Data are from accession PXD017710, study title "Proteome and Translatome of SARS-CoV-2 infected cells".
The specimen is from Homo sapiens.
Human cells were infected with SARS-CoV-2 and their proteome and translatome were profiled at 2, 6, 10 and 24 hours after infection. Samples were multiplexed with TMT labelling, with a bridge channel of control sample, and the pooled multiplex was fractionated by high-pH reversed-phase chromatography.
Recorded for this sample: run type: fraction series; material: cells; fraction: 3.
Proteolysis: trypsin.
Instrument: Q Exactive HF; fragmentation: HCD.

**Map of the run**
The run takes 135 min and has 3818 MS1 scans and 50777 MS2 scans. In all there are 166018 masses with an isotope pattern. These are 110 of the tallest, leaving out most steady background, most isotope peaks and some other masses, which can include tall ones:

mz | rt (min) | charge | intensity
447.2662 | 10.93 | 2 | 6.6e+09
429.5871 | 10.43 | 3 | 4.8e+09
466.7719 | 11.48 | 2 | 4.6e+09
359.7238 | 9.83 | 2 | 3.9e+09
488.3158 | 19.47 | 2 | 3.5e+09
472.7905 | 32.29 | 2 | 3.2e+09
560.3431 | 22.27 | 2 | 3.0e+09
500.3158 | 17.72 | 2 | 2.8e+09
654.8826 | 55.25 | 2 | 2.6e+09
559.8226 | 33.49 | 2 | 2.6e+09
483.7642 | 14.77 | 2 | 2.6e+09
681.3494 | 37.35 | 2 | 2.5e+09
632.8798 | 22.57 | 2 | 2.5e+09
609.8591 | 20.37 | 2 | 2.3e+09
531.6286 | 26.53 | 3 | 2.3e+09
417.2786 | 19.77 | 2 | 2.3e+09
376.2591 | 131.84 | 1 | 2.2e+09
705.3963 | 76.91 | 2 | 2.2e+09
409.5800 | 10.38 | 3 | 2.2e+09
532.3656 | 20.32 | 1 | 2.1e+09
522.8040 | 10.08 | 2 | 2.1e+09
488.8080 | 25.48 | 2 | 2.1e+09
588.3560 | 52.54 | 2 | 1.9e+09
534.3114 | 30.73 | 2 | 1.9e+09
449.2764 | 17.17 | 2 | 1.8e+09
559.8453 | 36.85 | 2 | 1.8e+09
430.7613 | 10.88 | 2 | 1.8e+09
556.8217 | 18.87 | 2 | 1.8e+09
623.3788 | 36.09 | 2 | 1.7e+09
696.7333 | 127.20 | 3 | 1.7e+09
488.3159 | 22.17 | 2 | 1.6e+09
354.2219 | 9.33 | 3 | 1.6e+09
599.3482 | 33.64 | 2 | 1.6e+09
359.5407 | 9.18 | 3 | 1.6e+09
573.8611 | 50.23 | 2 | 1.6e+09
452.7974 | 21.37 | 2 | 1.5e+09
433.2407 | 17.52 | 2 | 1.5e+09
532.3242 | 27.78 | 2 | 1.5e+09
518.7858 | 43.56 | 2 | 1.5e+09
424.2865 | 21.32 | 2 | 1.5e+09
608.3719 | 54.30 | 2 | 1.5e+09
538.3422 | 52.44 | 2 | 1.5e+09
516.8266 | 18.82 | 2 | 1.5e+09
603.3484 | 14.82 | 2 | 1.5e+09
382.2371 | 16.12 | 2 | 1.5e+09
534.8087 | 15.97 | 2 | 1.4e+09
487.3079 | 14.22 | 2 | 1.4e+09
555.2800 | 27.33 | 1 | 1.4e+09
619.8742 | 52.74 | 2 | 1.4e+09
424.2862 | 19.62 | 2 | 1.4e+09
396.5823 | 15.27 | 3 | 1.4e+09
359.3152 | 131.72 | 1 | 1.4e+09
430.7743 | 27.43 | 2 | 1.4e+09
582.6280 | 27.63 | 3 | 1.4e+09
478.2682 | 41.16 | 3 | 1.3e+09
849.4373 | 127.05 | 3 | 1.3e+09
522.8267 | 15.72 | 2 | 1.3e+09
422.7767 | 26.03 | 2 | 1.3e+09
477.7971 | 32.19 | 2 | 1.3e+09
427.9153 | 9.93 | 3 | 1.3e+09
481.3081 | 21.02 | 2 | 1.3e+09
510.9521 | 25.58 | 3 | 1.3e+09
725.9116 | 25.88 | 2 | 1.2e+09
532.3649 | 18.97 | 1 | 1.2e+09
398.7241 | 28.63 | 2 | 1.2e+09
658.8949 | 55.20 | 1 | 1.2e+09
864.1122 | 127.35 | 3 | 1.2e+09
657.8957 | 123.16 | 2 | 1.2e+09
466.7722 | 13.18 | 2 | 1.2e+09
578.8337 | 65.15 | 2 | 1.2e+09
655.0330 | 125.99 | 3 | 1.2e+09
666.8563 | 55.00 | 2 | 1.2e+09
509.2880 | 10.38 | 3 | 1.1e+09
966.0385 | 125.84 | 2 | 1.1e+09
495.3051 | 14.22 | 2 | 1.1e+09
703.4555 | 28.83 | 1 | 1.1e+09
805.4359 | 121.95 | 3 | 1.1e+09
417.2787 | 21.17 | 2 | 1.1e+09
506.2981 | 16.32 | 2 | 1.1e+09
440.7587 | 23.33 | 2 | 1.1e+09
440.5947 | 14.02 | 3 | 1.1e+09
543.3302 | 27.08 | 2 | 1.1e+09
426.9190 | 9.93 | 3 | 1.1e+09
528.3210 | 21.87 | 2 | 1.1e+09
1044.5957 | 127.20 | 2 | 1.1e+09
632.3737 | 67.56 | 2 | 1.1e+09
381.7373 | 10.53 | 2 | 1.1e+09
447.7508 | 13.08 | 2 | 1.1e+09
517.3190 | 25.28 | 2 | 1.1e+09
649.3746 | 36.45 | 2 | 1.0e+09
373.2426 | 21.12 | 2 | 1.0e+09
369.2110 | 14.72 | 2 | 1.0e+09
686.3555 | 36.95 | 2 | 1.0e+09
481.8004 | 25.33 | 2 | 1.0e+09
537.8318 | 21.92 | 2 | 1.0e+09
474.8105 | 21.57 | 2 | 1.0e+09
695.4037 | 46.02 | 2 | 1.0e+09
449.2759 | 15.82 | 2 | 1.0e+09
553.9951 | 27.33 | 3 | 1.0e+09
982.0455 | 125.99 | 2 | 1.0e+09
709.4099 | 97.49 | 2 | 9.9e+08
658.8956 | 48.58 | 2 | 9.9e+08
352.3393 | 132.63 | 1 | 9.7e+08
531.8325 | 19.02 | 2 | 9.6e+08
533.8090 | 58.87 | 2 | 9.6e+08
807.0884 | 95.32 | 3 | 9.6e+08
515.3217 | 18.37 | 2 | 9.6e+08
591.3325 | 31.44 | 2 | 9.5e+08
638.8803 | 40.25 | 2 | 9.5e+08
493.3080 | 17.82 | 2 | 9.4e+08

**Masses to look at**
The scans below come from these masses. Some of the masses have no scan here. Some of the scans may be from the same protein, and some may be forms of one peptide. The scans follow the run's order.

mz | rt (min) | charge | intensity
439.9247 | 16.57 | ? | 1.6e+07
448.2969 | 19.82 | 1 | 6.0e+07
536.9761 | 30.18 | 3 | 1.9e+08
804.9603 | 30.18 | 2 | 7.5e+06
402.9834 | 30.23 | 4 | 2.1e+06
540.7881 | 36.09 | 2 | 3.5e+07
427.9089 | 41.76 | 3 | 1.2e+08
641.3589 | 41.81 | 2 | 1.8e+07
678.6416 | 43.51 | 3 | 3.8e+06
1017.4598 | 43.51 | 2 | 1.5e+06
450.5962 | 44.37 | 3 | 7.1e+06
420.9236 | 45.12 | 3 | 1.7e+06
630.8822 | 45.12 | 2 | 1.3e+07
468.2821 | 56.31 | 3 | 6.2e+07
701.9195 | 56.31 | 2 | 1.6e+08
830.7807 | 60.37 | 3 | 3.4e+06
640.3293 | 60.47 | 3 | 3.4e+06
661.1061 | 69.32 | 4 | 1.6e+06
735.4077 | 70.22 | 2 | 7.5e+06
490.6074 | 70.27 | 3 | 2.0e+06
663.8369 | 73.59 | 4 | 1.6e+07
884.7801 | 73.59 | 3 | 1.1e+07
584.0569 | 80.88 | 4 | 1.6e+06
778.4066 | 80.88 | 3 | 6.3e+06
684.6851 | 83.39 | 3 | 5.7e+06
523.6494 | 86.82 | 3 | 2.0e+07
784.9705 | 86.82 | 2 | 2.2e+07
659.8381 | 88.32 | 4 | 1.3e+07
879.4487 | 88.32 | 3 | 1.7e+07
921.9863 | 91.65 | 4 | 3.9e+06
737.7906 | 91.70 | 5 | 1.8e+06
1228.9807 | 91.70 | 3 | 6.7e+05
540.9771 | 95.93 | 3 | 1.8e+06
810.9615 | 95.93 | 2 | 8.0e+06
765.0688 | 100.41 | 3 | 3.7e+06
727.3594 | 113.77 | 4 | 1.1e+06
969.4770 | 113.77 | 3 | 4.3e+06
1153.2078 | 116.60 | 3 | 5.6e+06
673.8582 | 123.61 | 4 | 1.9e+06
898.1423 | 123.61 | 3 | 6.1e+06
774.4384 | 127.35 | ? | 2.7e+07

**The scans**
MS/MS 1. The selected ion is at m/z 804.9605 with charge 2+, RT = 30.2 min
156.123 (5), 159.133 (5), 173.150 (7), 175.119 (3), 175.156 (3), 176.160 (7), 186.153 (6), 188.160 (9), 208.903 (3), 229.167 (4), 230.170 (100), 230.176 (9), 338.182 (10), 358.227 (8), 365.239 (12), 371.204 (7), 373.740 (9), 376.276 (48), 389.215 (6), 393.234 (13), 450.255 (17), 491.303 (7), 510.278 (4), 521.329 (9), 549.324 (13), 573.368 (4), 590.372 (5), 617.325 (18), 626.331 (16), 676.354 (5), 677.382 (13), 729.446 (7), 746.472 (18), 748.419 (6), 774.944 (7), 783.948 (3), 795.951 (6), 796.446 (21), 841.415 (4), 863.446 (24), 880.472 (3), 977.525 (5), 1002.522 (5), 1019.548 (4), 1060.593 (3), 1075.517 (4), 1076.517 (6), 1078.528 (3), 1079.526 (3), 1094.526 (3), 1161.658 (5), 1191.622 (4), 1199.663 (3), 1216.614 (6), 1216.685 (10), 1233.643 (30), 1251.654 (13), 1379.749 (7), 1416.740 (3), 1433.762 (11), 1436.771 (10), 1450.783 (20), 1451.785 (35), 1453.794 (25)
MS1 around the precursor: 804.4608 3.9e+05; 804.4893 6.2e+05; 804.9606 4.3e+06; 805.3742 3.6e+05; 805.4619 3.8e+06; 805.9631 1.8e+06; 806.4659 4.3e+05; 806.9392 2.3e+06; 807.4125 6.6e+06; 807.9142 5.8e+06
Best hit: [TMT6plex]-YGVQADRVDK[TMT6plex] - high
Assignments:
tag ion	230.170
a1+	365.239
DRV internal	371.204
y1+	376.276
b1+	393.234
b2+	450.255
y2+	491.303
b7++	510.278
a3+	521.329
b3+	549.324
y3+	590.372
b9++	617.325
b4+	677.382
y4-NH3+	729.446
y4+	746.472
b5+	748.419
precursor-H2O++	795.951
precursor-NH3++	796.446
b6+	863.446
b7-NH3+	1002.522
b7+	1019.548
y7+	1060.593
y9-NH3+	1199.663
b9-NH3+	1216.614
y9+	1216.685
b9+	1233.643

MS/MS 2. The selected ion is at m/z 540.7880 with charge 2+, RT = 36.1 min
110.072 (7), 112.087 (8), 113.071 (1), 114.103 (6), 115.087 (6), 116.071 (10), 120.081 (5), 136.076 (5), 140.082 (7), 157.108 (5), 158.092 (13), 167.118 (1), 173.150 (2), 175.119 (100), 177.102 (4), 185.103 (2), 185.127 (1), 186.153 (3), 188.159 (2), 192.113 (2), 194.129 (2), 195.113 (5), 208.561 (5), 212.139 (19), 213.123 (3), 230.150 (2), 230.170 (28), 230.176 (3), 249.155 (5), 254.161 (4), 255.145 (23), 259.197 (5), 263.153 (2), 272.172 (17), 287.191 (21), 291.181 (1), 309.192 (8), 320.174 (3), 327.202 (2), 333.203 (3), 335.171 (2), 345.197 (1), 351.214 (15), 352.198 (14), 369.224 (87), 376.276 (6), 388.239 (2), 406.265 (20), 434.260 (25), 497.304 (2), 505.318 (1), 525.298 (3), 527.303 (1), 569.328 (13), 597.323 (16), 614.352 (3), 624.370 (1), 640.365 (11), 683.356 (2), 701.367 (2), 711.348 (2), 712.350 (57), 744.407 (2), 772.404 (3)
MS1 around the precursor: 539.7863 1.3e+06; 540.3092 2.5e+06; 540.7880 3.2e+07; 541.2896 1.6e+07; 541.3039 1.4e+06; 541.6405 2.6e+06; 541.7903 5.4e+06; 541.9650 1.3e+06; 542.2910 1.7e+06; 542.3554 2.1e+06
Best hit: [TMT6plex]-GFYDPPR - high
Assignments:
R-NH3 immonium	112.087
F immonium	120.081
Y immonium	136.076
y1-H2O+	157.108
y1-NH3+	158.092
PP-CO internal	167.118
y1+	175.119
PP internal	195.113
tag ion	230.170
y2-H2O+	254.161
y2-NH3+	255.145
a1+	259.197
y2+	272.172
b1+	287.191
y3-H2O+	351.214
y3-NH3+	352.198
y3+	369.224
a2+	406.265
b2+	434.260
a3+	569.328
b3+	597.323
b4+	712.350

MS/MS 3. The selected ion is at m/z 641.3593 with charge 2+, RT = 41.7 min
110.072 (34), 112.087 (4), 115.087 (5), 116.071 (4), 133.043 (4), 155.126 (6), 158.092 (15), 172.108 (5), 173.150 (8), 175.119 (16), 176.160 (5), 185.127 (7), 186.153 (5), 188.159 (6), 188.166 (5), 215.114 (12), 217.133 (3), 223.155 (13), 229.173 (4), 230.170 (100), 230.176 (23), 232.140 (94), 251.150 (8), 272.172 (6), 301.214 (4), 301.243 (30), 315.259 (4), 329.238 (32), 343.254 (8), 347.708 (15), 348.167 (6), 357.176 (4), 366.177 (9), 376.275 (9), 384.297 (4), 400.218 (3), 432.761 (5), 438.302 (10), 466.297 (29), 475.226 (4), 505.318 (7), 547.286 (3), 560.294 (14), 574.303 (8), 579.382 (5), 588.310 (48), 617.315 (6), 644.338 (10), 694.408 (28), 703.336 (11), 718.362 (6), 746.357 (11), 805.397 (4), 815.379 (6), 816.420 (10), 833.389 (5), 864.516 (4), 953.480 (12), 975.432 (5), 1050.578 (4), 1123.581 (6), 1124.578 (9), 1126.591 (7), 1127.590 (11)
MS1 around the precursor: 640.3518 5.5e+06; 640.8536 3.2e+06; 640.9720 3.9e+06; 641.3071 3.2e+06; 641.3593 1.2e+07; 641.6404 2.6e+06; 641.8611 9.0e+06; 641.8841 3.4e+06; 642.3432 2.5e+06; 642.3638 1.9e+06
Best hit: [TMT6plex]-VHIDIGADGR - high
Assignments:
H immonium	110.072
R-NH3 immonium	112.087
y1-NH3+	158.092
y1+	175.119
y2-NH3+	215.114
HI-CO internal	223.155
tag ion	230.170
y2+	232.140
HI internal	251.150
a1+	301.243
b1+	329.238
DIGA internal	357.176
HID internal	366.177
b6++	432.761
a2+	438.302
b2+	466.297
y5+	475.226
b3+	579.382
y6+	588.310
b4+	694.408
y7+	703.336
y8+	816.420
b6+	864.516
y9+	953.480
b8+	1050.578

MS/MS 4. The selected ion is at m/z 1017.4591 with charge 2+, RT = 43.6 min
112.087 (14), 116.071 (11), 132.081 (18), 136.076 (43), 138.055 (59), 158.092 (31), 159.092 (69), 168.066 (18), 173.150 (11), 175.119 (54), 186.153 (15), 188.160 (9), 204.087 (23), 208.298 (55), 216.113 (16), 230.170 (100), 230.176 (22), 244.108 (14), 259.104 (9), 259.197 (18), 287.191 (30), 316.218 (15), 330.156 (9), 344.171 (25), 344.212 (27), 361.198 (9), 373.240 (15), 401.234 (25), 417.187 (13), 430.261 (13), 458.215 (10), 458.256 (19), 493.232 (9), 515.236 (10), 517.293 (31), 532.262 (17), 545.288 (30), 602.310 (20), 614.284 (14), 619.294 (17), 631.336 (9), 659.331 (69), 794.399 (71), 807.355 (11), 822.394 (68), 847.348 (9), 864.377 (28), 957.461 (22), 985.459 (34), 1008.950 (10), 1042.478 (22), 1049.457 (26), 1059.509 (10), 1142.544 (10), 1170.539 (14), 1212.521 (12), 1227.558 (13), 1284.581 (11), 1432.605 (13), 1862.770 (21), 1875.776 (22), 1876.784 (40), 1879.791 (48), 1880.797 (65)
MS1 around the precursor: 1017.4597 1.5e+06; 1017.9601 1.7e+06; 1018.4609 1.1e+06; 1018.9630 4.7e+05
Best hit: [TMT6plex]-GGGGSGGYYGQGGMSGGGWR - high
Assignments:
R-NH3 immonium	112.087
Y immonium	136.076
y1-NH3+	158.092
W immonium	159.092
y1+	175.119
GW-CO internal	216.113
tag ion	230.170
GW internal	244.108
GGGS internal	259.104
a1+	259.197
b1+	287.191
a2+	316.218
y2-NH3+	344.171
b2+	344.212
y2+	361.198
a3+	373.240
b3+	401.234
a4+	430.261
y4-NH3+	458.215
b4+	458.256
y5-NH3+	515.236
a5+	517.293
y5+	532.262
b5+	545.288
b6+	602.310
y6+	619.294
a7+	631.336
b7+	659.331
a8+	794.399
y8+	807.355
b8+	822.394
y9-NH3+	847.348
y9+	864.377
a9+	957.461
b9+	985.459
precursor-NH3++	1008.950
b10+	1042.478
y11+	1049.457
a11+	1142.544
b11+	1170.539
y12+	1212.521
b12+	1227.558
b13+	1284.581
y14+	1432.605

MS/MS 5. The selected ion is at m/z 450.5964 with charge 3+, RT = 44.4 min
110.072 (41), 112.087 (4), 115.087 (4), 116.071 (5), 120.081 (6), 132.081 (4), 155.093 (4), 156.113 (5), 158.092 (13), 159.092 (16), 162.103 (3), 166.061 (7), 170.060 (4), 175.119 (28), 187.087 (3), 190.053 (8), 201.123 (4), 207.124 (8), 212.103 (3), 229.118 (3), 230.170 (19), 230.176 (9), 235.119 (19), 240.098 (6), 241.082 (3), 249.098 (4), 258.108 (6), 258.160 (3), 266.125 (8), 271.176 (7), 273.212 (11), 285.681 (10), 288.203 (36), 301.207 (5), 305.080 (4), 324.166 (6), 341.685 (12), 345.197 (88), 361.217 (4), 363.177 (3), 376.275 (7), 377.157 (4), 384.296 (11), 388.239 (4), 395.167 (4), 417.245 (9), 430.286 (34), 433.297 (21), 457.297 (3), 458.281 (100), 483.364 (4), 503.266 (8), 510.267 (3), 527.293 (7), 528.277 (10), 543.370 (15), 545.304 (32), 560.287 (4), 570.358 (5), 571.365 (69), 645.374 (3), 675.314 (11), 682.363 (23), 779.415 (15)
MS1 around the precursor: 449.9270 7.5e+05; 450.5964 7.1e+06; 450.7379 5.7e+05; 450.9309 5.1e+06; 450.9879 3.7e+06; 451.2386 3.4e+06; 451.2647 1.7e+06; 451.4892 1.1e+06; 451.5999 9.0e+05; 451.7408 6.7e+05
Best hit: [TMT6plex]-DLLPHQELR - high
Assignments:
H immonium	110.072
R-NH3 immonium	112.087
y1-NH3+	158.092
y1+	175.119
PH-CO internal	207.124
tag ion	230.170
PH internal	235.119
QE-H2O internal	240.098
QE internal	258.108
HQ internal	266.125
y2-NH3+	271.176
y2+	288.203
y5++	341.685
b1+	345.197
PHQ internal	363.177
HQE-H2O internal	377.157
HQE internal	395.167
y3+	417.245
a2+	430.286
b2+	458.281
y4-H2O+	527.293
y4-NH3+	528.277
a3+	543.370
y4+	545.304
b3+	571.365
y5+	682.363
y6+	779.415

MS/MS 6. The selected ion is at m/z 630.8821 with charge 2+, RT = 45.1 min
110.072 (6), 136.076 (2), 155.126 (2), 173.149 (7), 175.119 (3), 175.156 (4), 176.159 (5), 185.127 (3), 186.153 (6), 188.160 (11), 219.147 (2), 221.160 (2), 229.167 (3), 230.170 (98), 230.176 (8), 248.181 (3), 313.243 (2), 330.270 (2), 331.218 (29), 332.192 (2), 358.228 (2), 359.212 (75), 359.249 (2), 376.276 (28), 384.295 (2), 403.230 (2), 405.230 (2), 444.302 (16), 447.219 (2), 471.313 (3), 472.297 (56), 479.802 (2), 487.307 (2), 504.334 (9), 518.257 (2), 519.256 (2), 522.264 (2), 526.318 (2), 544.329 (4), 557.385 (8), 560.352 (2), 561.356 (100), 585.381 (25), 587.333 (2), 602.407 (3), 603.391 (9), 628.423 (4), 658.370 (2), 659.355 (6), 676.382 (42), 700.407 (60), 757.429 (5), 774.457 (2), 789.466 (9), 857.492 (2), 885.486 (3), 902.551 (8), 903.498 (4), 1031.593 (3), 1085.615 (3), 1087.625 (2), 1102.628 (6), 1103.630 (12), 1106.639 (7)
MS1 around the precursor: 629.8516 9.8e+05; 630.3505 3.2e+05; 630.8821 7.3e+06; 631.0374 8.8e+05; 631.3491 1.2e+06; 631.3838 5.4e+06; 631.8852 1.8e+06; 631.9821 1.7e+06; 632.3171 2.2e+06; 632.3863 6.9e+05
Best hit: [TMT6plex]-EILDGQK[TMT6plex] - high
Assignments:
tag ion	230.170
a1+	331.218
b1+	359.212
y1-NH3+	359.249
y1+	376.276
a2+	444.302
b2+	472.297
y2-NH3+	487.307
y2+	504.334
y3-NH3+	544.329
a3+	557.385
y3+	561.356
b3+	585.381
y4-H2O+	658.370
y4-NH3+	659.355
y4+	676.382
b4+	700.407
b5+	757.429
y5+	789.466
a6+	857.492
b6+	885.486
y6+	902.551

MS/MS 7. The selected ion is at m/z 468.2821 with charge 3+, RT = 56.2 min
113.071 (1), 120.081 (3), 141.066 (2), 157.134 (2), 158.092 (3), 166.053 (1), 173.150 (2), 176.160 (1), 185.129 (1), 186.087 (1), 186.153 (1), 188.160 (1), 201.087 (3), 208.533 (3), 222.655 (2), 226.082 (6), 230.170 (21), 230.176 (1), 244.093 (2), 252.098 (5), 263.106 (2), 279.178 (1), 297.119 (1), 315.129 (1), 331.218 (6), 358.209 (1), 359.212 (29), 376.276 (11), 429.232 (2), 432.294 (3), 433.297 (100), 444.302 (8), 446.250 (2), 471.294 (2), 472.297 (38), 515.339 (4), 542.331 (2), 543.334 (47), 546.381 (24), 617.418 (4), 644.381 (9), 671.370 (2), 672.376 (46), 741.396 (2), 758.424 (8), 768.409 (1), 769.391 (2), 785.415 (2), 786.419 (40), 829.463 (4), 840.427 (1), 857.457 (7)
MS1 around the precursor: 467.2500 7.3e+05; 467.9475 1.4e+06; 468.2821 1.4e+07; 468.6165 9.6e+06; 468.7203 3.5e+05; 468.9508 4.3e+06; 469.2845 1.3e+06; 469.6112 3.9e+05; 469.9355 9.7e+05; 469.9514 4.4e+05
Best hit: [TMT6plex]-EIAENALGK[TMT6plex] - high
Assignments:
IA-CO internal	157.134
NA-CO internal	158.092
IA internal	185.129
NA internal	186.087
AE internal	201.087
EN-H2O internal	226.082
tag ion	230.170
EN internal	244.093
AEN-H2O internal	297.119
AEN internal	315.129
a1+	331.218
b1+	359.212
y1+	376.276
y2+	433.297
a2+	444.302
b2+	472.297
a3+	515.339
b3+	543.334
y3+	546.381
y4+	617.418
a4+	644.381
b4+	672.376
a5+	758.424
b5-H2O+	768.409
b5-NH3+	769.391
b5+	786.419
a6+	829.463
b6-NH3+	840.427
b6+	857.457

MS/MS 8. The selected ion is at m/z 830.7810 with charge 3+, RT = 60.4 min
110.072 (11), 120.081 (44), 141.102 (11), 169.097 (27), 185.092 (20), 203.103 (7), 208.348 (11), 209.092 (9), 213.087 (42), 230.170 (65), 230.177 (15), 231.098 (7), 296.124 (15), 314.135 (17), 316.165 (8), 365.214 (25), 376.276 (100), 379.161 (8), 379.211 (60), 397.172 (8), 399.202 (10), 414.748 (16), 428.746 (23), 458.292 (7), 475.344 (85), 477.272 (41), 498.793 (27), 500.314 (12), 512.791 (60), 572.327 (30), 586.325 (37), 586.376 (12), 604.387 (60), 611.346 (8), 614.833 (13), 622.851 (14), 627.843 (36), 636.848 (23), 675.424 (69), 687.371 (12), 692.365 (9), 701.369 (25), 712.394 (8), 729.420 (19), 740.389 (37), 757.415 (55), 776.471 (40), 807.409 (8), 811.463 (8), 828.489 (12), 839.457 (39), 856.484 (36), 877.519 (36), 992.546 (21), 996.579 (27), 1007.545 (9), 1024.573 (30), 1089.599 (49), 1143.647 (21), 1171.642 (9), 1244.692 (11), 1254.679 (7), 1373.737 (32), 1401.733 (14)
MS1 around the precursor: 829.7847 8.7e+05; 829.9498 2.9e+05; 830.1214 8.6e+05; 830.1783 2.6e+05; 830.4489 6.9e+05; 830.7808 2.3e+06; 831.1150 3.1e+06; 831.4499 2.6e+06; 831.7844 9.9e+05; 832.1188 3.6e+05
Best hit: [TMT6plex]-NRQEVPAFTEPDTTAEVK[TMT6plex] - high
Assignments:
F immonium	120.081
PA-CO internal	141.102
PA internal	169.097
PD-CO internal	185.092
TT internal	203.103
PD internal	213.087
tag ion	230.170
TE internal	231.098
PDT-H2O internal	296.124
PDT internal	314.135
PAF internal	316.165
y1+	376.276
b4++	379.211
b5++	428.746
y2+	475.344
b6++	477.272
b2+	500.314
b7++	512.791
b8++	586.325
y3-H2O+	586.376
y3+	604.387
b3-NH3+	611.346
b9-H2O++	627.843
b9++	636.848
y4+	675.424
b10-H2O++	692.365
b10++	701.369
a4+	729.420
b4-NH3+	740.389
b4+	757.415
y5+	776.471
b12++	807.409
a5+	828.489
b5-NH3+	839.457
b5+	856.484
y6+	877.519
y7+	992.546
a7+	996.579
b7-NH3+	1007.545
b7+	1024.573
y8+	1089.599
a8+	1143.647
b8+	1171.642
b9-H2O+	1254.679
a10+	1373.737
b10+	1401.733

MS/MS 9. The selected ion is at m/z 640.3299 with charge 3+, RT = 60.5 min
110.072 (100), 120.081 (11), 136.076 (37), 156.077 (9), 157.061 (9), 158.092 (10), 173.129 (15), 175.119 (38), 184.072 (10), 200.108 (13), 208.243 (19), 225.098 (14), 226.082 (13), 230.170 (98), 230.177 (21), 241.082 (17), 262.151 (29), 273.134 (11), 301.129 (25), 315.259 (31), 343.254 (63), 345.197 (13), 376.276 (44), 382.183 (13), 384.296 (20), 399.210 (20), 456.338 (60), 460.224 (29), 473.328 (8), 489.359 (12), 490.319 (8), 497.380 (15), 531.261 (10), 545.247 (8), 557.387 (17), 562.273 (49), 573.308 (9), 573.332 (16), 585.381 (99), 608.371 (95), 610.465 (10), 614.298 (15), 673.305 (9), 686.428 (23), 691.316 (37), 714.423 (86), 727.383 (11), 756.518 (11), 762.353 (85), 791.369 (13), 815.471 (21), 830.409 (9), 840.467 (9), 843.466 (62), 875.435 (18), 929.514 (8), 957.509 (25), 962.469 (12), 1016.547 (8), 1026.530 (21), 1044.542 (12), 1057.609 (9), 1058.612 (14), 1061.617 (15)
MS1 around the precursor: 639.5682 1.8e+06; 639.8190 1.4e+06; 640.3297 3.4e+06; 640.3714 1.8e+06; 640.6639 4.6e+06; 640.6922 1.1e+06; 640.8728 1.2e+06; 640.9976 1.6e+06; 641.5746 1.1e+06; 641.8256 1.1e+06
Best hit: [TMT6plex]-ILEEENSLAEYHSR - high
Assignments:
H immonium	110.072
Y immonium	136.076
y1-NH3+	158.092
y1+	175.119
y3++	200.108
HS internal	225.098
tag ion	230.170
y2+	262.151
YH-CO internal	273.134
YH internal	301.129
a1+	315.259
b1+	343.254
y3-NH3+	382.183
y3+	399.210
b2+	456.338
y4-NH3+	545.247
a3+	557.387
y4+	562.273
b3+	585.381
y5-H2O+	673.305
a4+	686.428
y5+	691.316
b4+	714.423
y6+	762.353
a5+	815.471
b5+	843.466
y7+	875.435
a6+	929.514
b6+	957.509
y8+	962.469
a7+	1016.547
b7-H2O+	1026.530
b7+	1044.542

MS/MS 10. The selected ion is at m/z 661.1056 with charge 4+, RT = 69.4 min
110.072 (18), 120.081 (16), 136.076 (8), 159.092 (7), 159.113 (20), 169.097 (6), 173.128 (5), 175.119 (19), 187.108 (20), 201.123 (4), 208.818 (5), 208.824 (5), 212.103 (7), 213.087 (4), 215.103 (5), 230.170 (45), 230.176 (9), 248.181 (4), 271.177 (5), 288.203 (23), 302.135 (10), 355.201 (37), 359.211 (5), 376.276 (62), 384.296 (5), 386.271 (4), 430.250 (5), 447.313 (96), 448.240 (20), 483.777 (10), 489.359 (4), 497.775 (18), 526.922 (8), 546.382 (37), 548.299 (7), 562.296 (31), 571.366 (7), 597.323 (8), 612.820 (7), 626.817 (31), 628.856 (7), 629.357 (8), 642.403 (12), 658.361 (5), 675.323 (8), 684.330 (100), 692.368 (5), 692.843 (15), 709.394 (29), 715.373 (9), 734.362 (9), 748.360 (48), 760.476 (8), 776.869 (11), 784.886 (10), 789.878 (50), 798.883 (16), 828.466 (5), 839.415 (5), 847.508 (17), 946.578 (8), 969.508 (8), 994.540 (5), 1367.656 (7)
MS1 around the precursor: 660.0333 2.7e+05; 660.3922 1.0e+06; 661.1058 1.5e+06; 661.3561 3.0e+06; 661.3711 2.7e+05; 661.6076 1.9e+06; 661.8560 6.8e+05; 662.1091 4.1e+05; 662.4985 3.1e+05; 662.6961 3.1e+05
Best hit: [TMT6plex]-RAHDWVEEDQTVVSVDVAK[TMT6plex] - high
Assignments:
H immonium	110.072
W immonium	159.092
VS-CO internal	159.113
VS-H2O internal	169.097
TV-CO internal	173.128
VS internal	187.108
TV internal	201.123
VD internal	215.103
tag ion	230.170
SVD internal	302.135
b4++	355.201
y1+	376.276
b1+	386.271
y2+	447.313
b5++	448.240
b6++	497.775
y3+	546.382
b7++	562.296
b8++	626.817
b9-H2O++	675.323
b9++	684.330
b4-NH3+	692.368
b4+	709.394
b10++	748.360
y5+	760.476
b11-H2O++	789.878
b11++	798.883
b12-H2O++	839.415
y6+	847.508
y7+	946.578
b6+	994.540
b9+	1367.656

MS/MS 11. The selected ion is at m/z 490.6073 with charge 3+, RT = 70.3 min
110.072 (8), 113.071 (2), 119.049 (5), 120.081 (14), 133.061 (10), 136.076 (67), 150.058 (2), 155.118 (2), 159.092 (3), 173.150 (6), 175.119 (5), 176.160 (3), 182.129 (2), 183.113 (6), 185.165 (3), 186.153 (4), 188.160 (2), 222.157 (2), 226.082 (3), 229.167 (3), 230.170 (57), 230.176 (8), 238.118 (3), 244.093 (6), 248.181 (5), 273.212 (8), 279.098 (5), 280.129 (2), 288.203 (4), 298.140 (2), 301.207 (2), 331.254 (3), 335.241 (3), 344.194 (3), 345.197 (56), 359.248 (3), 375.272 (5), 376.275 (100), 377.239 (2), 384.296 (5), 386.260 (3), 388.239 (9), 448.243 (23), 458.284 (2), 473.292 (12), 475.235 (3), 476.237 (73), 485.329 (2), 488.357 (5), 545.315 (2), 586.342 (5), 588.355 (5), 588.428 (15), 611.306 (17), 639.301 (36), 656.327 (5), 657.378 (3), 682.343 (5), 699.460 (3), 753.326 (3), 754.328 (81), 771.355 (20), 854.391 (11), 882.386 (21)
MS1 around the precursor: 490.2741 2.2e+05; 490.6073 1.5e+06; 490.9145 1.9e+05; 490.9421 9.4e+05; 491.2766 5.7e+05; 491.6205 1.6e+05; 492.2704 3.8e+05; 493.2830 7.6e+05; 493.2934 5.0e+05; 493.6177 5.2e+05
Best hit: [TMT6plex]-DMYDQVLK[TMT6plex] - high
Assignments:
Y immonium	136.076
tag ion	230.170
DQ internal	244.093
YD internal	279.098
b1+	345.197
y1-NH3+	359.248
y1+	376.275
a2+	448.243
b2+	476.237
y3+	588.428
a3+	611.306
b3+	639.301
y4-NH3+	699.460
b4+	754.328
a5+	854.391
b5+	882.386

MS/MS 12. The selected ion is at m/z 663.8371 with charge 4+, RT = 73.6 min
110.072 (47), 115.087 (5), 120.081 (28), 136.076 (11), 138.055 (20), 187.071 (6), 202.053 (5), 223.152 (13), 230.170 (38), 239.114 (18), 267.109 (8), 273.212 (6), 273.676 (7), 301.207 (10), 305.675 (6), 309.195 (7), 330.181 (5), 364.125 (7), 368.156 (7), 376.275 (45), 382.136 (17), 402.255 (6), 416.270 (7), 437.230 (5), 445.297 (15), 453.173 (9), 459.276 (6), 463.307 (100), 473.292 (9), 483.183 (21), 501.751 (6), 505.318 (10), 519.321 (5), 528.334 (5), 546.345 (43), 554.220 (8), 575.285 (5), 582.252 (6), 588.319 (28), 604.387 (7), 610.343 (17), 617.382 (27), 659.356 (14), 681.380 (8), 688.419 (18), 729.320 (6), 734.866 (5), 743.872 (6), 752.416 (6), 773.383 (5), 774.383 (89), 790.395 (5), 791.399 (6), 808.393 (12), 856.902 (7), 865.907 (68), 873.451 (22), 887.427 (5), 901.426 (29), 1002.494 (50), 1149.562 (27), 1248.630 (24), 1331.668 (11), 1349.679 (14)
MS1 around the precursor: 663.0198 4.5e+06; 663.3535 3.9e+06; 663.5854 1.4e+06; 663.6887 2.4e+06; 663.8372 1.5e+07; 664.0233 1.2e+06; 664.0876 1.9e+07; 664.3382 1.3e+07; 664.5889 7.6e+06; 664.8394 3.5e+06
Best hit: [TMT6plex]-ATGEADVEFVTHEDAVAAM[Oxidation]SK[TMT6plex] - high
Assignments:
H immonium	110.072
F immonium	120.081
GE internal	187.071
y2-H2O++	223.152
tag ion	230.170
TH internal	239.114
HE internal	267.109
a1+	273.212
y3-CH4SO++	273.676
b1+	301.207
y3++	305.675
HED-H2O internal	364.125
THE internal	368.156
y1+	376.275
HED internal	382.136
b2+	402.255
y2-H2O+	445.297
HEDA internal	453.173
b3+	459.276
y2+	463.307
THED internal	483.183
y3-CH4SO+	546.345
y9-NH3++	575.285
b4+	588.319
y3+	610.343
y4-CH4SO+	617.382
b5+	659.356
y4+	681.380
y5-CH4SO+	688.419
b12-H2O++	734.866
b12++	743.872
y5+	752.416
b6+	774.383
b13++	808.393
b14-H2O++	856.902
b14++	865.907
b7+	873.451
b15++	901.426
b8+	1002.494
b9+	1149.562
b10+	1248.630
b11-H2O+	1331.668
b11+	1349.679

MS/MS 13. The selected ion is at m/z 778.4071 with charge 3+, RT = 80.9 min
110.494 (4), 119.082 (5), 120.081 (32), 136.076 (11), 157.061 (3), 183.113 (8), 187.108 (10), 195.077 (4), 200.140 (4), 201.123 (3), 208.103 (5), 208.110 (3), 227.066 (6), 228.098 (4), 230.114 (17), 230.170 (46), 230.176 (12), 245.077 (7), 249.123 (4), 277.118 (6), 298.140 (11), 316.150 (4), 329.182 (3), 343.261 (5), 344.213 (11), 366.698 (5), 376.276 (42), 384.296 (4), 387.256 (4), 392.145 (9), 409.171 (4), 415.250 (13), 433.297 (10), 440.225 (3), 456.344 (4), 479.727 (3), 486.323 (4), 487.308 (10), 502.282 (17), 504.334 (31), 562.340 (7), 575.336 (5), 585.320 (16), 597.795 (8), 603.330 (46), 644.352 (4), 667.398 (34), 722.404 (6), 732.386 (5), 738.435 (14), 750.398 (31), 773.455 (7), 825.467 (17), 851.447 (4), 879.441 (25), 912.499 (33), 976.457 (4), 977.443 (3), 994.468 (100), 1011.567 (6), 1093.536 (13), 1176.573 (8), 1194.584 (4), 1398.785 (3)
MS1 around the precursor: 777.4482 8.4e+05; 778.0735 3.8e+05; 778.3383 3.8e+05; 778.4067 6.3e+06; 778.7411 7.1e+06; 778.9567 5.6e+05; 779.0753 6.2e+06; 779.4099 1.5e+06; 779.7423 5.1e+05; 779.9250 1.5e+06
Best hit: [TMT6plex]-NASTFEDVTQVSSAYQK[TMT6plex] - high
Assignments:
F immonium	120.081
Y immonium	136.076
VT-H2O internal	183.113
VS internal	187.108
VT internal	201.123
ED-H2O internal	227.066
TQ internal	230.114
tag ion	230.170
ED internal	245.077
TF internal	249.123
FE internal	277.118
DVT-H2O internal	298.140
DVT internal	316.150
VTQ internal	329.182
b1+	344.213
y1+	376.276
a2+	387.256
FED internal	392.145
SSAY internal	409.171
b2+	415.250
y2-H2O+	486.323
y2-NH3+	487.308
b3+	502.282
y2+	504.334
a4+	575.336
b4-H2O+	585.320
b4+	603.330
y3+	667.398
a5+	722.404
b5-H2O+	732.386
y4+	738.435
b5+	750.398
y5+	825.467
a6+	851.447
b6+	879.441
y6+	912.499
b7-H2O+	976.457
b7-NH3+	977.443
b7+	994.468
y7+	1011.567
b8+	1093.536
b9-H2O+	1176.573
b9+	1194.584

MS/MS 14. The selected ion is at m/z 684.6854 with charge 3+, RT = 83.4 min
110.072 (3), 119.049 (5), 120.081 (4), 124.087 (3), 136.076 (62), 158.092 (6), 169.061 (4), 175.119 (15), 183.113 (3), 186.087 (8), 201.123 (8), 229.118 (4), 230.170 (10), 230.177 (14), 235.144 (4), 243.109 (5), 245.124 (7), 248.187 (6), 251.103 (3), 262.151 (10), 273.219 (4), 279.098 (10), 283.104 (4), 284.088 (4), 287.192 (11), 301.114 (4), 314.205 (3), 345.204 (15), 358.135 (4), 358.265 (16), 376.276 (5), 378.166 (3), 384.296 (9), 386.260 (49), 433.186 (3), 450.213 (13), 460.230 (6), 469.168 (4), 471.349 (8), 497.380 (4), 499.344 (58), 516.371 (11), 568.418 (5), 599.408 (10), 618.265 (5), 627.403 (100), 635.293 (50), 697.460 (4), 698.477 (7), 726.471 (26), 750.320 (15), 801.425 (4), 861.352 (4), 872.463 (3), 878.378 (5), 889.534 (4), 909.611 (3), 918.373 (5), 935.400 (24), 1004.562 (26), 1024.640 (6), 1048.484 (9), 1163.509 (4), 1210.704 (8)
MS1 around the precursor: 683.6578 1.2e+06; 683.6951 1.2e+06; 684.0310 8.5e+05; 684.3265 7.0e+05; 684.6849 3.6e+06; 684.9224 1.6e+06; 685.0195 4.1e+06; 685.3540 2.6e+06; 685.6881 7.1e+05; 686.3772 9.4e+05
Best hit: [TMT6plex]-GVIQVYDLGQDGQGMSR - high
Assignments:
Y immonium	136.076
y1-NH3+	158.092
y1+	175.119
GQ internal	186.087
DL-CO internal	201.123
DL internal	229.118
tag ion	230.170
GQG internal	243.109
y2-NH3+	245.124
YD-CO internal	251.103
y2+	262.151
YD internal	279.098
b1+	287.192
GQD internal	301.114
GQDG internal	358.135
a2+	358.265
VYD internal	378.166
b2+	386.260
y4-NH3+	433.186
y4+	450.213
a3+	471.349
b3+	499.344
a4+	599.408
y6-NH3+	618.265
b4+	627.403
y6+	635.293
a5+	698.477
b5+	726.471
y7+	750.320
y8-NH3+	861.352
y8+	878.378
b6+	889.534
y9-NH3+	918.373
y9+	935.400
b7+	1004.562
y10+	1048.484
y11+	1163.509

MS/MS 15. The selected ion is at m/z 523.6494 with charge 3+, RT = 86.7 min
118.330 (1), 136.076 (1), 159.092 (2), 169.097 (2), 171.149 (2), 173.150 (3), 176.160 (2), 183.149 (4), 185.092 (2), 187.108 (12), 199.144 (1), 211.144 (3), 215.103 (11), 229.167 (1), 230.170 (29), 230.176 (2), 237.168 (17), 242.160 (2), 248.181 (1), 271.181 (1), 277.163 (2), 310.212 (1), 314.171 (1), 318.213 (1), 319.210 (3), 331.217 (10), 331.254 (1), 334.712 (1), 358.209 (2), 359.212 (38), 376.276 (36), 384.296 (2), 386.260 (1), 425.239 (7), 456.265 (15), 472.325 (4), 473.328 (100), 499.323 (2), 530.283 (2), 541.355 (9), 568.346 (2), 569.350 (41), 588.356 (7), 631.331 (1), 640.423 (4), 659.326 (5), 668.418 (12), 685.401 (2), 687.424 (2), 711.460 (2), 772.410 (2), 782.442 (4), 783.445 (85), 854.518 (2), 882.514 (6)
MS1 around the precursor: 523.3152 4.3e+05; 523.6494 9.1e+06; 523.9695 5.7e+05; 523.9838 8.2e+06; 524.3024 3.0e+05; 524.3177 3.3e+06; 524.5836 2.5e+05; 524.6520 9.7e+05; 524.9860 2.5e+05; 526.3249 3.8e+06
Best hit: [TMT6plex]-EPLVDVVDPK[TMT6plex] - high
Assignments:
VV-CO internal	171.149
PL-CO internal	183.149
VD-CO internal	187.108
VV internal	199.144
PL internal	211.144
VD internal	215.103
tag ion	230.170
y2++	237.168
PLV internal	310.212
VDV internal	314.171
a1+	331.217
b1+	359.212
y1+	376.276
PLVD internal	425.239
b2+	456.265
y2+	473.328
a3+	541.355
b3+	569.350
y3+	588.356
a4+	640.423
b4+	668.418
y4+	687.424
b5+	783.445
a6+	854.518
b6+	882.514

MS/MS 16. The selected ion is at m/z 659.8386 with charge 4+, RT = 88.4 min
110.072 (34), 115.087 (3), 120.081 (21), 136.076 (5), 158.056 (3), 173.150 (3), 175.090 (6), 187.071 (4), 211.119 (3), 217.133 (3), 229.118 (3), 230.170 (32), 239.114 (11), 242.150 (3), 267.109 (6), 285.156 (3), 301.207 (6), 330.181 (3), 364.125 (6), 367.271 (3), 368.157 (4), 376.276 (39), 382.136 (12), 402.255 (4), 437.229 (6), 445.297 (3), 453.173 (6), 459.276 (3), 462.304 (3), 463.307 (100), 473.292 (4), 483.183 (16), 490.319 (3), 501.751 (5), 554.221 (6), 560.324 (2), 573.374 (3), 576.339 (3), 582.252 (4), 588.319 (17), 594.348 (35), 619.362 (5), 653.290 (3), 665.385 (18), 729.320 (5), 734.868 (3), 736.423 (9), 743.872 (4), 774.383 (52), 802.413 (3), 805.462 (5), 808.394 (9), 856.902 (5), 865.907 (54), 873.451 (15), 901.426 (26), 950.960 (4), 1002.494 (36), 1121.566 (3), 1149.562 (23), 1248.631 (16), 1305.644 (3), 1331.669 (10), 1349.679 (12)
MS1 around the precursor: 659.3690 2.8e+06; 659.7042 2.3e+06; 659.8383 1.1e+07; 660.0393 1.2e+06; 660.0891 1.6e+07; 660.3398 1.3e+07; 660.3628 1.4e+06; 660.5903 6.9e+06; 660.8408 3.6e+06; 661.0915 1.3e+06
Compared with scan 12, this peptide measures about 15.99 Da lighter. Recurring here: scan 12's b10+, b11+, b12++, b13++, b14++, b15++, y1+ and y2+. Moved by the same mass: scan 12's y3+ to 594.348, y4+ to 665.385, y5+ to 736.423.
Best hit: [TMT6plex]-ATGEADVEFVTHEDAVAAMSK[TMT6plex] - high
Assignments:
H immonium	110.072
F immonium	120.081
GE internal	187.071
TH-CO internal	211.119
VE internal	229.118
tag ion	230.170
TH internal	239.114
AVA internal	242.150
HE internal	267.109
b1+	301.207
HED-H2O internal	364.125
THE internal	368.157
y1+	376.276
HED internal	382.136
b2+	402.255
y2-H2O+	445.297
HEDA internal	453.173
b3+	459.276
y2+	463.307
THED internal	483.183
a4+	560.324
y3-H2O+	576.339
b4+	588.319
y3+	594.348
y4+	665.385
b12-H2O++	734.868
y5+	736.423
b12++	743.872
b6+	774.383
b13++	808.394
b14-H2O++	856.902
b14++	865.907
b7+	873.451
b15++	901.426
b16++	950.960
b8+	1002.494
a9+	1121.566
b9+	1149.562
b10+	1248.631
b11-H2O+	1331.669
b11+	1349.679

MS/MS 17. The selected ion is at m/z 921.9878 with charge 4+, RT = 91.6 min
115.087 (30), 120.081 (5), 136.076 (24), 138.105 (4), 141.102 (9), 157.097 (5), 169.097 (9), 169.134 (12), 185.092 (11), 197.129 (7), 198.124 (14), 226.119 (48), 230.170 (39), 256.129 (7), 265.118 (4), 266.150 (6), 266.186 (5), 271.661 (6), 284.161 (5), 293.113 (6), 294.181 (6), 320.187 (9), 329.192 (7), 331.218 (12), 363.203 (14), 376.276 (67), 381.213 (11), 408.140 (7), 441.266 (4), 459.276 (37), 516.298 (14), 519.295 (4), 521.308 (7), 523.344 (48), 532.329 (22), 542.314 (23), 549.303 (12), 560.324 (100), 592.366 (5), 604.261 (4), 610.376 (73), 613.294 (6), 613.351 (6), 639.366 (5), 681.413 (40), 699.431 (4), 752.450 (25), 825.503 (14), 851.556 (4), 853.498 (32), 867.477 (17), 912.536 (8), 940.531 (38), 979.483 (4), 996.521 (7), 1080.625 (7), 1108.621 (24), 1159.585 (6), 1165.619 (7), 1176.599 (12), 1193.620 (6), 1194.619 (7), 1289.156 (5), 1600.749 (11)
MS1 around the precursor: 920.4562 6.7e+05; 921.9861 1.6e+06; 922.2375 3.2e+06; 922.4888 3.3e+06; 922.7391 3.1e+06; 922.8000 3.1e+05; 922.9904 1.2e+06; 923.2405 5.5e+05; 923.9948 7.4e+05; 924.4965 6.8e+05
Best hit: [TMT6plex]-TQTPPVSPAPQPTEERLPSSPVYEDAASFK[TMT6plex] - high
Assignments:
F immonium	120.081
Y immonium	136.076
PA-CO internal	141.102
SP-CO internal	157.097
PA internal	169.097
PV-CO internal	169.134
SP internal	185.092
PV internal	197.129
PQ-CO internal	198.124
PQ internal	226.119
tag ion	230.170
SPA internal	256.129
YE-CO internal	265.118
PAP internal	266.150
PVS internal	284.161
YE internal	293.113
PPV internal	294.181
b1+	331.218
y1+	376.276
PPVS internal	381.213
YED internal	408.140
b2-H2O+	441.266
b2+	459.276
y2+	523.344
a3+	532.329
b3-H2O+	542.314
PPVSPA internal	549.303
b3+	560.324
y3-H2O+	592.366
PVYED internal	604.261
y3+	610.376
PTEER internal	613.294
b4-H2O+	639.366
y4+	681.413
y5+	752.450
a6+	825.503
b6+	853.498
y6+	867.477
a7+	912.536
b7+	940.531
y7+	996.521
a9+	1080.625
b9+	1108.621
y8+	1159.585
b20++	1165.619
y19++	1176.599
y21++	1289.156

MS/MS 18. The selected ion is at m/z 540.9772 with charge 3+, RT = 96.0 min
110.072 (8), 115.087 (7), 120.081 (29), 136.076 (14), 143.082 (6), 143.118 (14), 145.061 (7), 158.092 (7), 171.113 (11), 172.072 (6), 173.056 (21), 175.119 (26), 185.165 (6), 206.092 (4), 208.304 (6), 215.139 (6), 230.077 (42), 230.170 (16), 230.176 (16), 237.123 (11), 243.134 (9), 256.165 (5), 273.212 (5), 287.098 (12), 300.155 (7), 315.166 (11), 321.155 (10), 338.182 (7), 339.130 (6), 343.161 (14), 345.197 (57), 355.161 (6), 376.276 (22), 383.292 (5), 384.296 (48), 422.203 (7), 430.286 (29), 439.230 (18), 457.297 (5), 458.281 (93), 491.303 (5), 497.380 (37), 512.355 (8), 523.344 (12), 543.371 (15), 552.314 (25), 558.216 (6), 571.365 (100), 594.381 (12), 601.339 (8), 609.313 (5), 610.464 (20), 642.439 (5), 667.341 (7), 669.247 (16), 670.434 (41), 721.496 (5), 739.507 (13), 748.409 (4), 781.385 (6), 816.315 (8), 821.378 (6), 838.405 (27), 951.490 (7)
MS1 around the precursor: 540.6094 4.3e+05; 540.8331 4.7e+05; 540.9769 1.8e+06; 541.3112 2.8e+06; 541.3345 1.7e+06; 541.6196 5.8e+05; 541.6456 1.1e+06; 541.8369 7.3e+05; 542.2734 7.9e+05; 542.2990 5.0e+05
Best hit: [TMT6plex]-DIIVIGNDITYR - high
Assignments:
Y immonium	136.076
IG-CO internal	143.118
y1-NH3+	158.092
IG internal	171.113
GN internal	172.072
y1+	175.119
IT internal	215.139
ND internal	230.077
tag ion	230.170
GND internal	287.098
y2-NH3+	321.155
y2+	338.182
NDI internal	343.161
b1+	345.197
y3-NH3+	422.203
a2+	430.286
y3+	439.230
b2+	458.281
a3+	543.371
y4+	552.314
b3+	571.365
a4+	642.439
y5+	667.341
b4+	670.434
y6+	781.385
y7-NH3+	821.378
y7+	838.405
y8+	951.490

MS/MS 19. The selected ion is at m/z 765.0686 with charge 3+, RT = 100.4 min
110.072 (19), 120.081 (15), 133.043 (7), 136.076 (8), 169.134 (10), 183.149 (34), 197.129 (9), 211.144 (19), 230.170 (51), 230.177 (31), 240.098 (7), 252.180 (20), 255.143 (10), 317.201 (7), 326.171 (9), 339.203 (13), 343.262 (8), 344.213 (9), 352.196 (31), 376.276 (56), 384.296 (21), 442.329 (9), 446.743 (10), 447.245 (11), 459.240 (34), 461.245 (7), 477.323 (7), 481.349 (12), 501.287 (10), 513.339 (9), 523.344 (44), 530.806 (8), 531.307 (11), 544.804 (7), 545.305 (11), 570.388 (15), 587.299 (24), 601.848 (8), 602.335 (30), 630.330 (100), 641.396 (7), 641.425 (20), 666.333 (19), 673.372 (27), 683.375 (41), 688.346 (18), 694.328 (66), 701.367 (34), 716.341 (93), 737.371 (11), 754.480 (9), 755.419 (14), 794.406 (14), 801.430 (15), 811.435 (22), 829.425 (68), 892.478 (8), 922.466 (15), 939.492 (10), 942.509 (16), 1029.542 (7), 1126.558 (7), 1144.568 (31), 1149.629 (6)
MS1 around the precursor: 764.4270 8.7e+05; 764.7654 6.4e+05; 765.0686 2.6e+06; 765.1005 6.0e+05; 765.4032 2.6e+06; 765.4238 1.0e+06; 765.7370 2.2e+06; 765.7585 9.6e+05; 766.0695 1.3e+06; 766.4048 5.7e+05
Best hit: [TMT6plex]-NDQELISDPLQQC[Carbamidomethyl]FK[TMT6plex] - high
Assignments:
F immonium	120.081
C(cam) immonium	133.043
tag ion	230.170
DPL internal	326.171
PLQ internal	339.203
b1+	344.213
y1+	376.276
b2+	459.240
y2+	523.344
b3+	587.299
y3+	683.375
a4+	688.346
b4+	716.341
y4-NH3+	794.406
a5+	801.430
y4+	811.435
b5+	829.425
y5-NH3+	922.466
y5+	939.492
b6+	942.509
b7+	1029.542
b8-H2O+	1126.558
b8+	1144.568
y7+	1149.629

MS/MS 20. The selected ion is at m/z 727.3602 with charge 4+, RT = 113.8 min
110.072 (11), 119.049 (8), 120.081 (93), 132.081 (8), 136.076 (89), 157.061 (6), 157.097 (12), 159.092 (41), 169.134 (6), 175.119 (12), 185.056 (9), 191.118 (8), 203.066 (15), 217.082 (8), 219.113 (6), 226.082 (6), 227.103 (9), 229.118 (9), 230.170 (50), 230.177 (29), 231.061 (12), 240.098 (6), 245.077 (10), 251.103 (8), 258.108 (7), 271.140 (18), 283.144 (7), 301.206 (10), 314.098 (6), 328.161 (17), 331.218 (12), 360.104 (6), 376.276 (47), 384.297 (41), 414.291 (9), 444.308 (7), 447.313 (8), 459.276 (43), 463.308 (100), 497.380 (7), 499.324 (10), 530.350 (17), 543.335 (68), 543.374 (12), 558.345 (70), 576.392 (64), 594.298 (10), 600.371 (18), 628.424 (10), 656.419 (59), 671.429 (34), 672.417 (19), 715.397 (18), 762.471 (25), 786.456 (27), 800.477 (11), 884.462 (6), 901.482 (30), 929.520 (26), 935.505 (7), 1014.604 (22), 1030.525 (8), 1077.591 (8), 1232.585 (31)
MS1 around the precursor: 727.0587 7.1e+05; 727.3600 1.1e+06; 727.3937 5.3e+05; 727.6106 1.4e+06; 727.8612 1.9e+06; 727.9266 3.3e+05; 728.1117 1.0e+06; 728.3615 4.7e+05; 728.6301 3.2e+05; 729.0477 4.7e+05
Best hit: [TMT6plex]-TQVIDDESDYFASDSNQWLSK[TMT6plex] - high
Assignments:
F immonium	120.081
Y immonium	136.076
W immonium	159.092
SD-H2O internal	185.056
FA-CO internal	191.118
SD internal	203.066
ES internal	217.082
FA internal	219.113
ID internal	229.118
tag ion	230.170
DD internal	231.061
DE internal	245.077
b1+	331.218
DDE internal	360.104
y1+	376.276
b2+	459.276
y2+	463.308
a3+	530.350
b3+	558.345
y3+	576.392
b4+	671.429
y4+	762.471
b5+	786.456
b6-NH3+	884.462
b6+	901.482
b7+	1030.525
b9+	1232.585

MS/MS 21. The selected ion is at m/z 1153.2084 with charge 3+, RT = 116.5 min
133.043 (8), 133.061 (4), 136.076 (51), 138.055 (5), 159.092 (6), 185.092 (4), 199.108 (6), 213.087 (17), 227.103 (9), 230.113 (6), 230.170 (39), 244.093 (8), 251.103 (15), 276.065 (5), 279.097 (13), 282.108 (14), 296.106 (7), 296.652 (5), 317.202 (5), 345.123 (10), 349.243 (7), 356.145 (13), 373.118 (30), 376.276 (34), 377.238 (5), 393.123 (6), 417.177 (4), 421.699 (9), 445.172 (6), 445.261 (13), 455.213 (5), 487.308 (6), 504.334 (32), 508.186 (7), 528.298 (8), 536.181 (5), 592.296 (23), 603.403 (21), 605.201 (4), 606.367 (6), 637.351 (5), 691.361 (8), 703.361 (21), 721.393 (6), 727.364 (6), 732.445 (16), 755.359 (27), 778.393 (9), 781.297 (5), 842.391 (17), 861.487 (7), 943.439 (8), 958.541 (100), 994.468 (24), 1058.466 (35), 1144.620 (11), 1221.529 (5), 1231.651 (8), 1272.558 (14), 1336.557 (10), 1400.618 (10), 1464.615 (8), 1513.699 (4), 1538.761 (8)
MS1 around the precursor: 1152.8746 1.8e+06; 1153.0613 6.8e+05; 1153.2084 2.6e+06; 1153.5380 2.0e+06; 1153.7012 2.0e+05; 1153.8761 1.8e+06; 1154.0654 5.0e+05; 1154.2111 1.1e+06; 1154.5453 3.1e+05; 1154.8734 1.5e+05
Best hit: unknown

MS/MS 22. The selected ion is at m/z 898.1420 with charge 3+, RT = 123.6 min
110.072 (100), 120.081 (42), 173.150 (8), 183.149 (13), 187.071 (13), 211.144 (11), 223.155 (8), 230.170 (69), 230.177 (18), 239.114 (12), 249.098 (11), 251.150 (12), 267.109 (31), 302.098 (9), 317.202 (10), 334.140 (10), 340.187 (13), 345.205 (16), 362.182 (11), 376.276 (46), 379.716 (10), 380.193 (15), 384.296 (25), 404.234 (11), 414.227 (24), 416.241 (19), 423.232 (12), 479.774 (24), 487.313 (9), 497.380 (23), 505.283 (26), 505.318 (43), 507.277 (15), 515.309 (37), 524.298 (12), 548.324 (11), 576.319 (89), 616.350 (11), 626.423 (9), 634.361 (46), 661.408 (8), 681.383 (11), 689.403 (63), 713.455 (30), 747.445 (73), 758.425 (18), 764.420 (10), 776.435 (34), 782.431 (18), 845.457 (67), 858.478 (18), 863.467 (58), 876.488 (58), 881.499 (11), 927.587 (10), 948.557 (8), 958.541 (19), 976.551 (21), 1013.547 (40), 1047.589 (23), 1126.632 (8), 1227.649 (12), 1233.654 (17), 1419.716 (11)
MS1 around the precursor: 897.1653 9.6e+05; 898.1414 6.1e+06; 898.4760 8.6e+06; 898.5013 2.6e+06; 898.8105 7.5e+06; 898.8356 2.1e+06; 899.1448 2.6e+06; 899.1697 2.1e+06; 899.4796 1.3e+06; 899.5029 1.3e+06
Best hit: [TMT6plex]-SSTAISSIAADGEFLHELEEK[TMT6plex] - high
Assignments:
H immonium	110.072
F immonium	120.081
AD internal	187.071
LH-CO internal	223.155
tag ion	230.170
HE-CO internal	239.114
HE-H2O internal	249.098
LH internal	251.150
HE internal	267.109
DGE internal	302.098
b1+	317.202
GEF internal	334.140
LHE-H2O internal	362.182
y1+	376.276
LHE internal	380.193
b2+	404.234
y2-H2O+	487.313
b3+	505.283
y2+	505.318
y6++	507.277
a4+	548.324
b4+	576.319
y3-H2O+	616.350
y3+	634.361
a5+	661.408
b5+	689.403
y4+	747.445
b6-H2O+	758.425
b6+	776.435
b7-H2O+	845.457
y5-H2O+	858.478
b7+	863.467
y5+	876.488
a8+	948.557
b8-H2O+	958.541
b8+	976.551
y6+	1013.547
b9+	1047.589
y7+	1126.632
b11+	1233.654
b13+	1419.716

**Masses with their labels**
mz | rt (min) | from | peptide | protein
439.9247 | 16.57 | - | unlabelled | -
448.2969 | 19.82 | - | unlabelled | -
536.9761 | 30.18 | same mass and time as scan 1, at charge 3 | [TMT6plex]-YGVQADRVDK[TMT6plex] | CTTN
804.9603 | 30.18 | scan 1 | [TMT6plex]-YGVQADRVDK[TMT6plex] | CTTN
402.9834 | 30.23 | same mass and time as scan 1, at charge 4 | [TMT6plex]-YGVQADRVDK[TMT6plex] | CTTN
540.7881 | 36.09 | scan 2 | [TMT6plex]-GFYDPPR | HNRNPH3
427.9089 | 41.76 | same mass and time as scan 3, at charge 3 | [TMT6plex]-VHIDIGADGR | HNRNPH3
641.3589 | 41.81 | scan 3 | [TMT6plex]-VHIDIGADGR | HNRNPH3
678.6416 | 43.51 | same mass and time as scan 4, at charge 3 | [TMT6plex]-GGGGSGGYYGQGGMSGGGWR | HNRNPH3
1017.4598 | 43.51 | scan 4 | [TMT6plex]-GGGGSGGYYGQGGMSGGGWR | HNRNPH3
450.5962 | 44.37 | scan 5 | [TMT6plex]-DLLPHQELR | TRIP4
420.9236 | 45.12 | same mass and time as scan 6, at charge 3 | [TMT6plex]-EILDGQK[TMT6plex] | TRIP4
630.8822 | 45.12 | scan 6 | [TMT6plex]-EILDGQK[TMT6plex] | TRIP4
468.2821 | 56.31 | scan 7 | [TMT6plex]-EIAENALGK[TMT6plex] | HNRNPH3
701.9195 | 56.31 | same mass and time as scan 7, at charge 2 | [TMT6plex]-EIAENALGK[TMT6plex] | HNRNPH3
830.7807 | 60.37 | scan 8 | [TMT6plex]-NRQEVPAFTEPDTTAEVK[TMT6plex] | TRIP4
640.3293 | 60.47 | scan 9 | [TMT6plex]-ILEEENSLAEYHSR | TRIP4
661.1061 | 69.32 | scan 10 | [TMT6plex]-RAHDWVEEDQTVVSVDVAK[TMT6plex] | FAM114A1
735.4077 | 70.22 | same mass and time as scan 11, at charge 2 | [TMT6plex]-DMYDQVLK[TMT6plex] | ACACA (or a close relative)
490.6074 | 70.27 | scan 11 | [TMT6plex]-DMYDQVLK[TMT6plex] | ACACA (or a close relative)
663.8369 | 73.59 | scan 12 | [TMT6plex]-ATGEADVEFVTHEDAVAAM[Oxidation]SK[TMT6plex] | HNRNPH3
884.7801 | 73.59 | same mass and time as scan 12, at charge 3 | [TMT6plex]-ATGEADVEFVTHEDAVAAM[Oxidation]SK[TMT6plex] | HNRNPH3
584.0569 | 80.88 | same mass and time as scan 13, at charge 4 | [TMT6plex]-NASTFEDVTQVSSAYQK[TMT6plex] | CTTN
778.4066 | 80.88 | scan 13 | [TMT6plex]-NASTFEDVTQVSSAYQK[TMT6plex] | CTTN
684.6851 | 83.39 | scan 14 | [TMT6plex]-GVIQVYDLGQDGQGMSR | NUP155
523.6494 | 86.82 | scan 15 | [TMT6plex]-EPLVDVVDPK[TMT6plex] | PRMT1
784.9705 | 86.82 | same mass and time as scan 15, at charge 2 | [TMT6plex]-EPLVDVVDPK[TMT6plex] | PRMT1
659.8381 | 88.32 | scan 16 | [TMT6plex]-ATGEADVEFVTHEDAVAAMSK[TMT6plex] | HNRNPH3
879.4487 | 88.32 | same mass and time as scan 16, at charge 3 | [TMT6plex]-ATGEADVEFVTHEDAVAAMSK[TMT6plex] | HNRNPH3
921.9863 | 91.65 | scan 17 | [TMT6plex]-TQTPPVSPAPQPTEERLPSSPVYEDAASFK[TMT6plex] | CTTN
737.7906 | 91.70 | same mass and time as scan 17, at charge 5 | [TMT6plex]-TQTPPVSPAPQPTEERLPSSPVYEDAASFK[TMT6plex] | CTTN
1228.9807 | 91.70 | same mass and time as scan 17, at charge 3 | [TMT6plex]-TQTPPVSPAPQPTEERLPSSPVYEDAASFK[TMT6plex] | CTTN
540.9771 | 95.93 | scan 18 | [TMT6plex]-DIIVIGNDITYR | ACACA
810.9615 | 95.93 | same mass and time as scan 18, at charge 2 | [TMT6plex]-DIIVIGNDITYR | ACACA
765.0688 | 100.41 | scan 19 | [TMT6plex]-NDQELISDPLQQC[Carbamidomethyl]FK[TMT6plex] | TRIP4
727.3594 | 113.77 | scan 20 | [TMT6plex]-TQVIDDESDYFASDSNQWLSK[TMT6plex] | TRIP4
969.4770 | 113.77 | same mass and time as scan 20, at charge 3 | [TMT6plex]-TQVIDDESDYFASDSNQWLSK[TMT6plex] | TRIP4
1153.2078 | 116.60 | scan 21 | unlabelled | -
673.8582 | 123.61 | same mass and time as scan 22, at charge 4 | [TMT6plex]-SSTAISSIAADGEFLHELEEK[TMT6plex] | NUP155
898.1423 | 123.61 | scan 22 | [TMT6plex]-SSTAISSIAADGEFLHELEEK[TMT6plex] | NUP155
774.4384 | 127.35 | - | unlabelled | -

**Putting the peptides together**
- Scans 1, 13 and 17: 3 peptides of Src substrate cortactin (CTTN, Q14247). These scans cover residues 162-171, 320-336 and 399-428 of its 550 residues.
- Scans 2, 3, 4, 7, 12 and 16: 5 peptides of Heterogeneous nuclear ribonucleoprotein H3 (HNRNPH3, P31942). These scans cover residues 68-76, 98-104, 223-253 and 324-343 of its 346 residues.
- Scans 5, 6, 8, 9, 19 and 20: 6 peptides of Activating signal cointegrator 1 (TRIP4, Q15650). These scans cover residues 74-88, 91-97, 111-128, 246-254, 280-300 and 335-348 of its 581 residues.
- Scans 11 and 18: 2 peptides of Acetyl-CoA carboxylase 1 (ACACA, Q13085). These scans cover residues 1676-1687 and 2055-2062 of its 2346 residues. 1 of the peptides could also come from a close relative.
- Scans 14 and 22: 2 peptides of Nuclear pore complex protein Nup155 (NUP155, O75694). These scans cover residues 298-314 and 1127-1147 of its 1391 residues.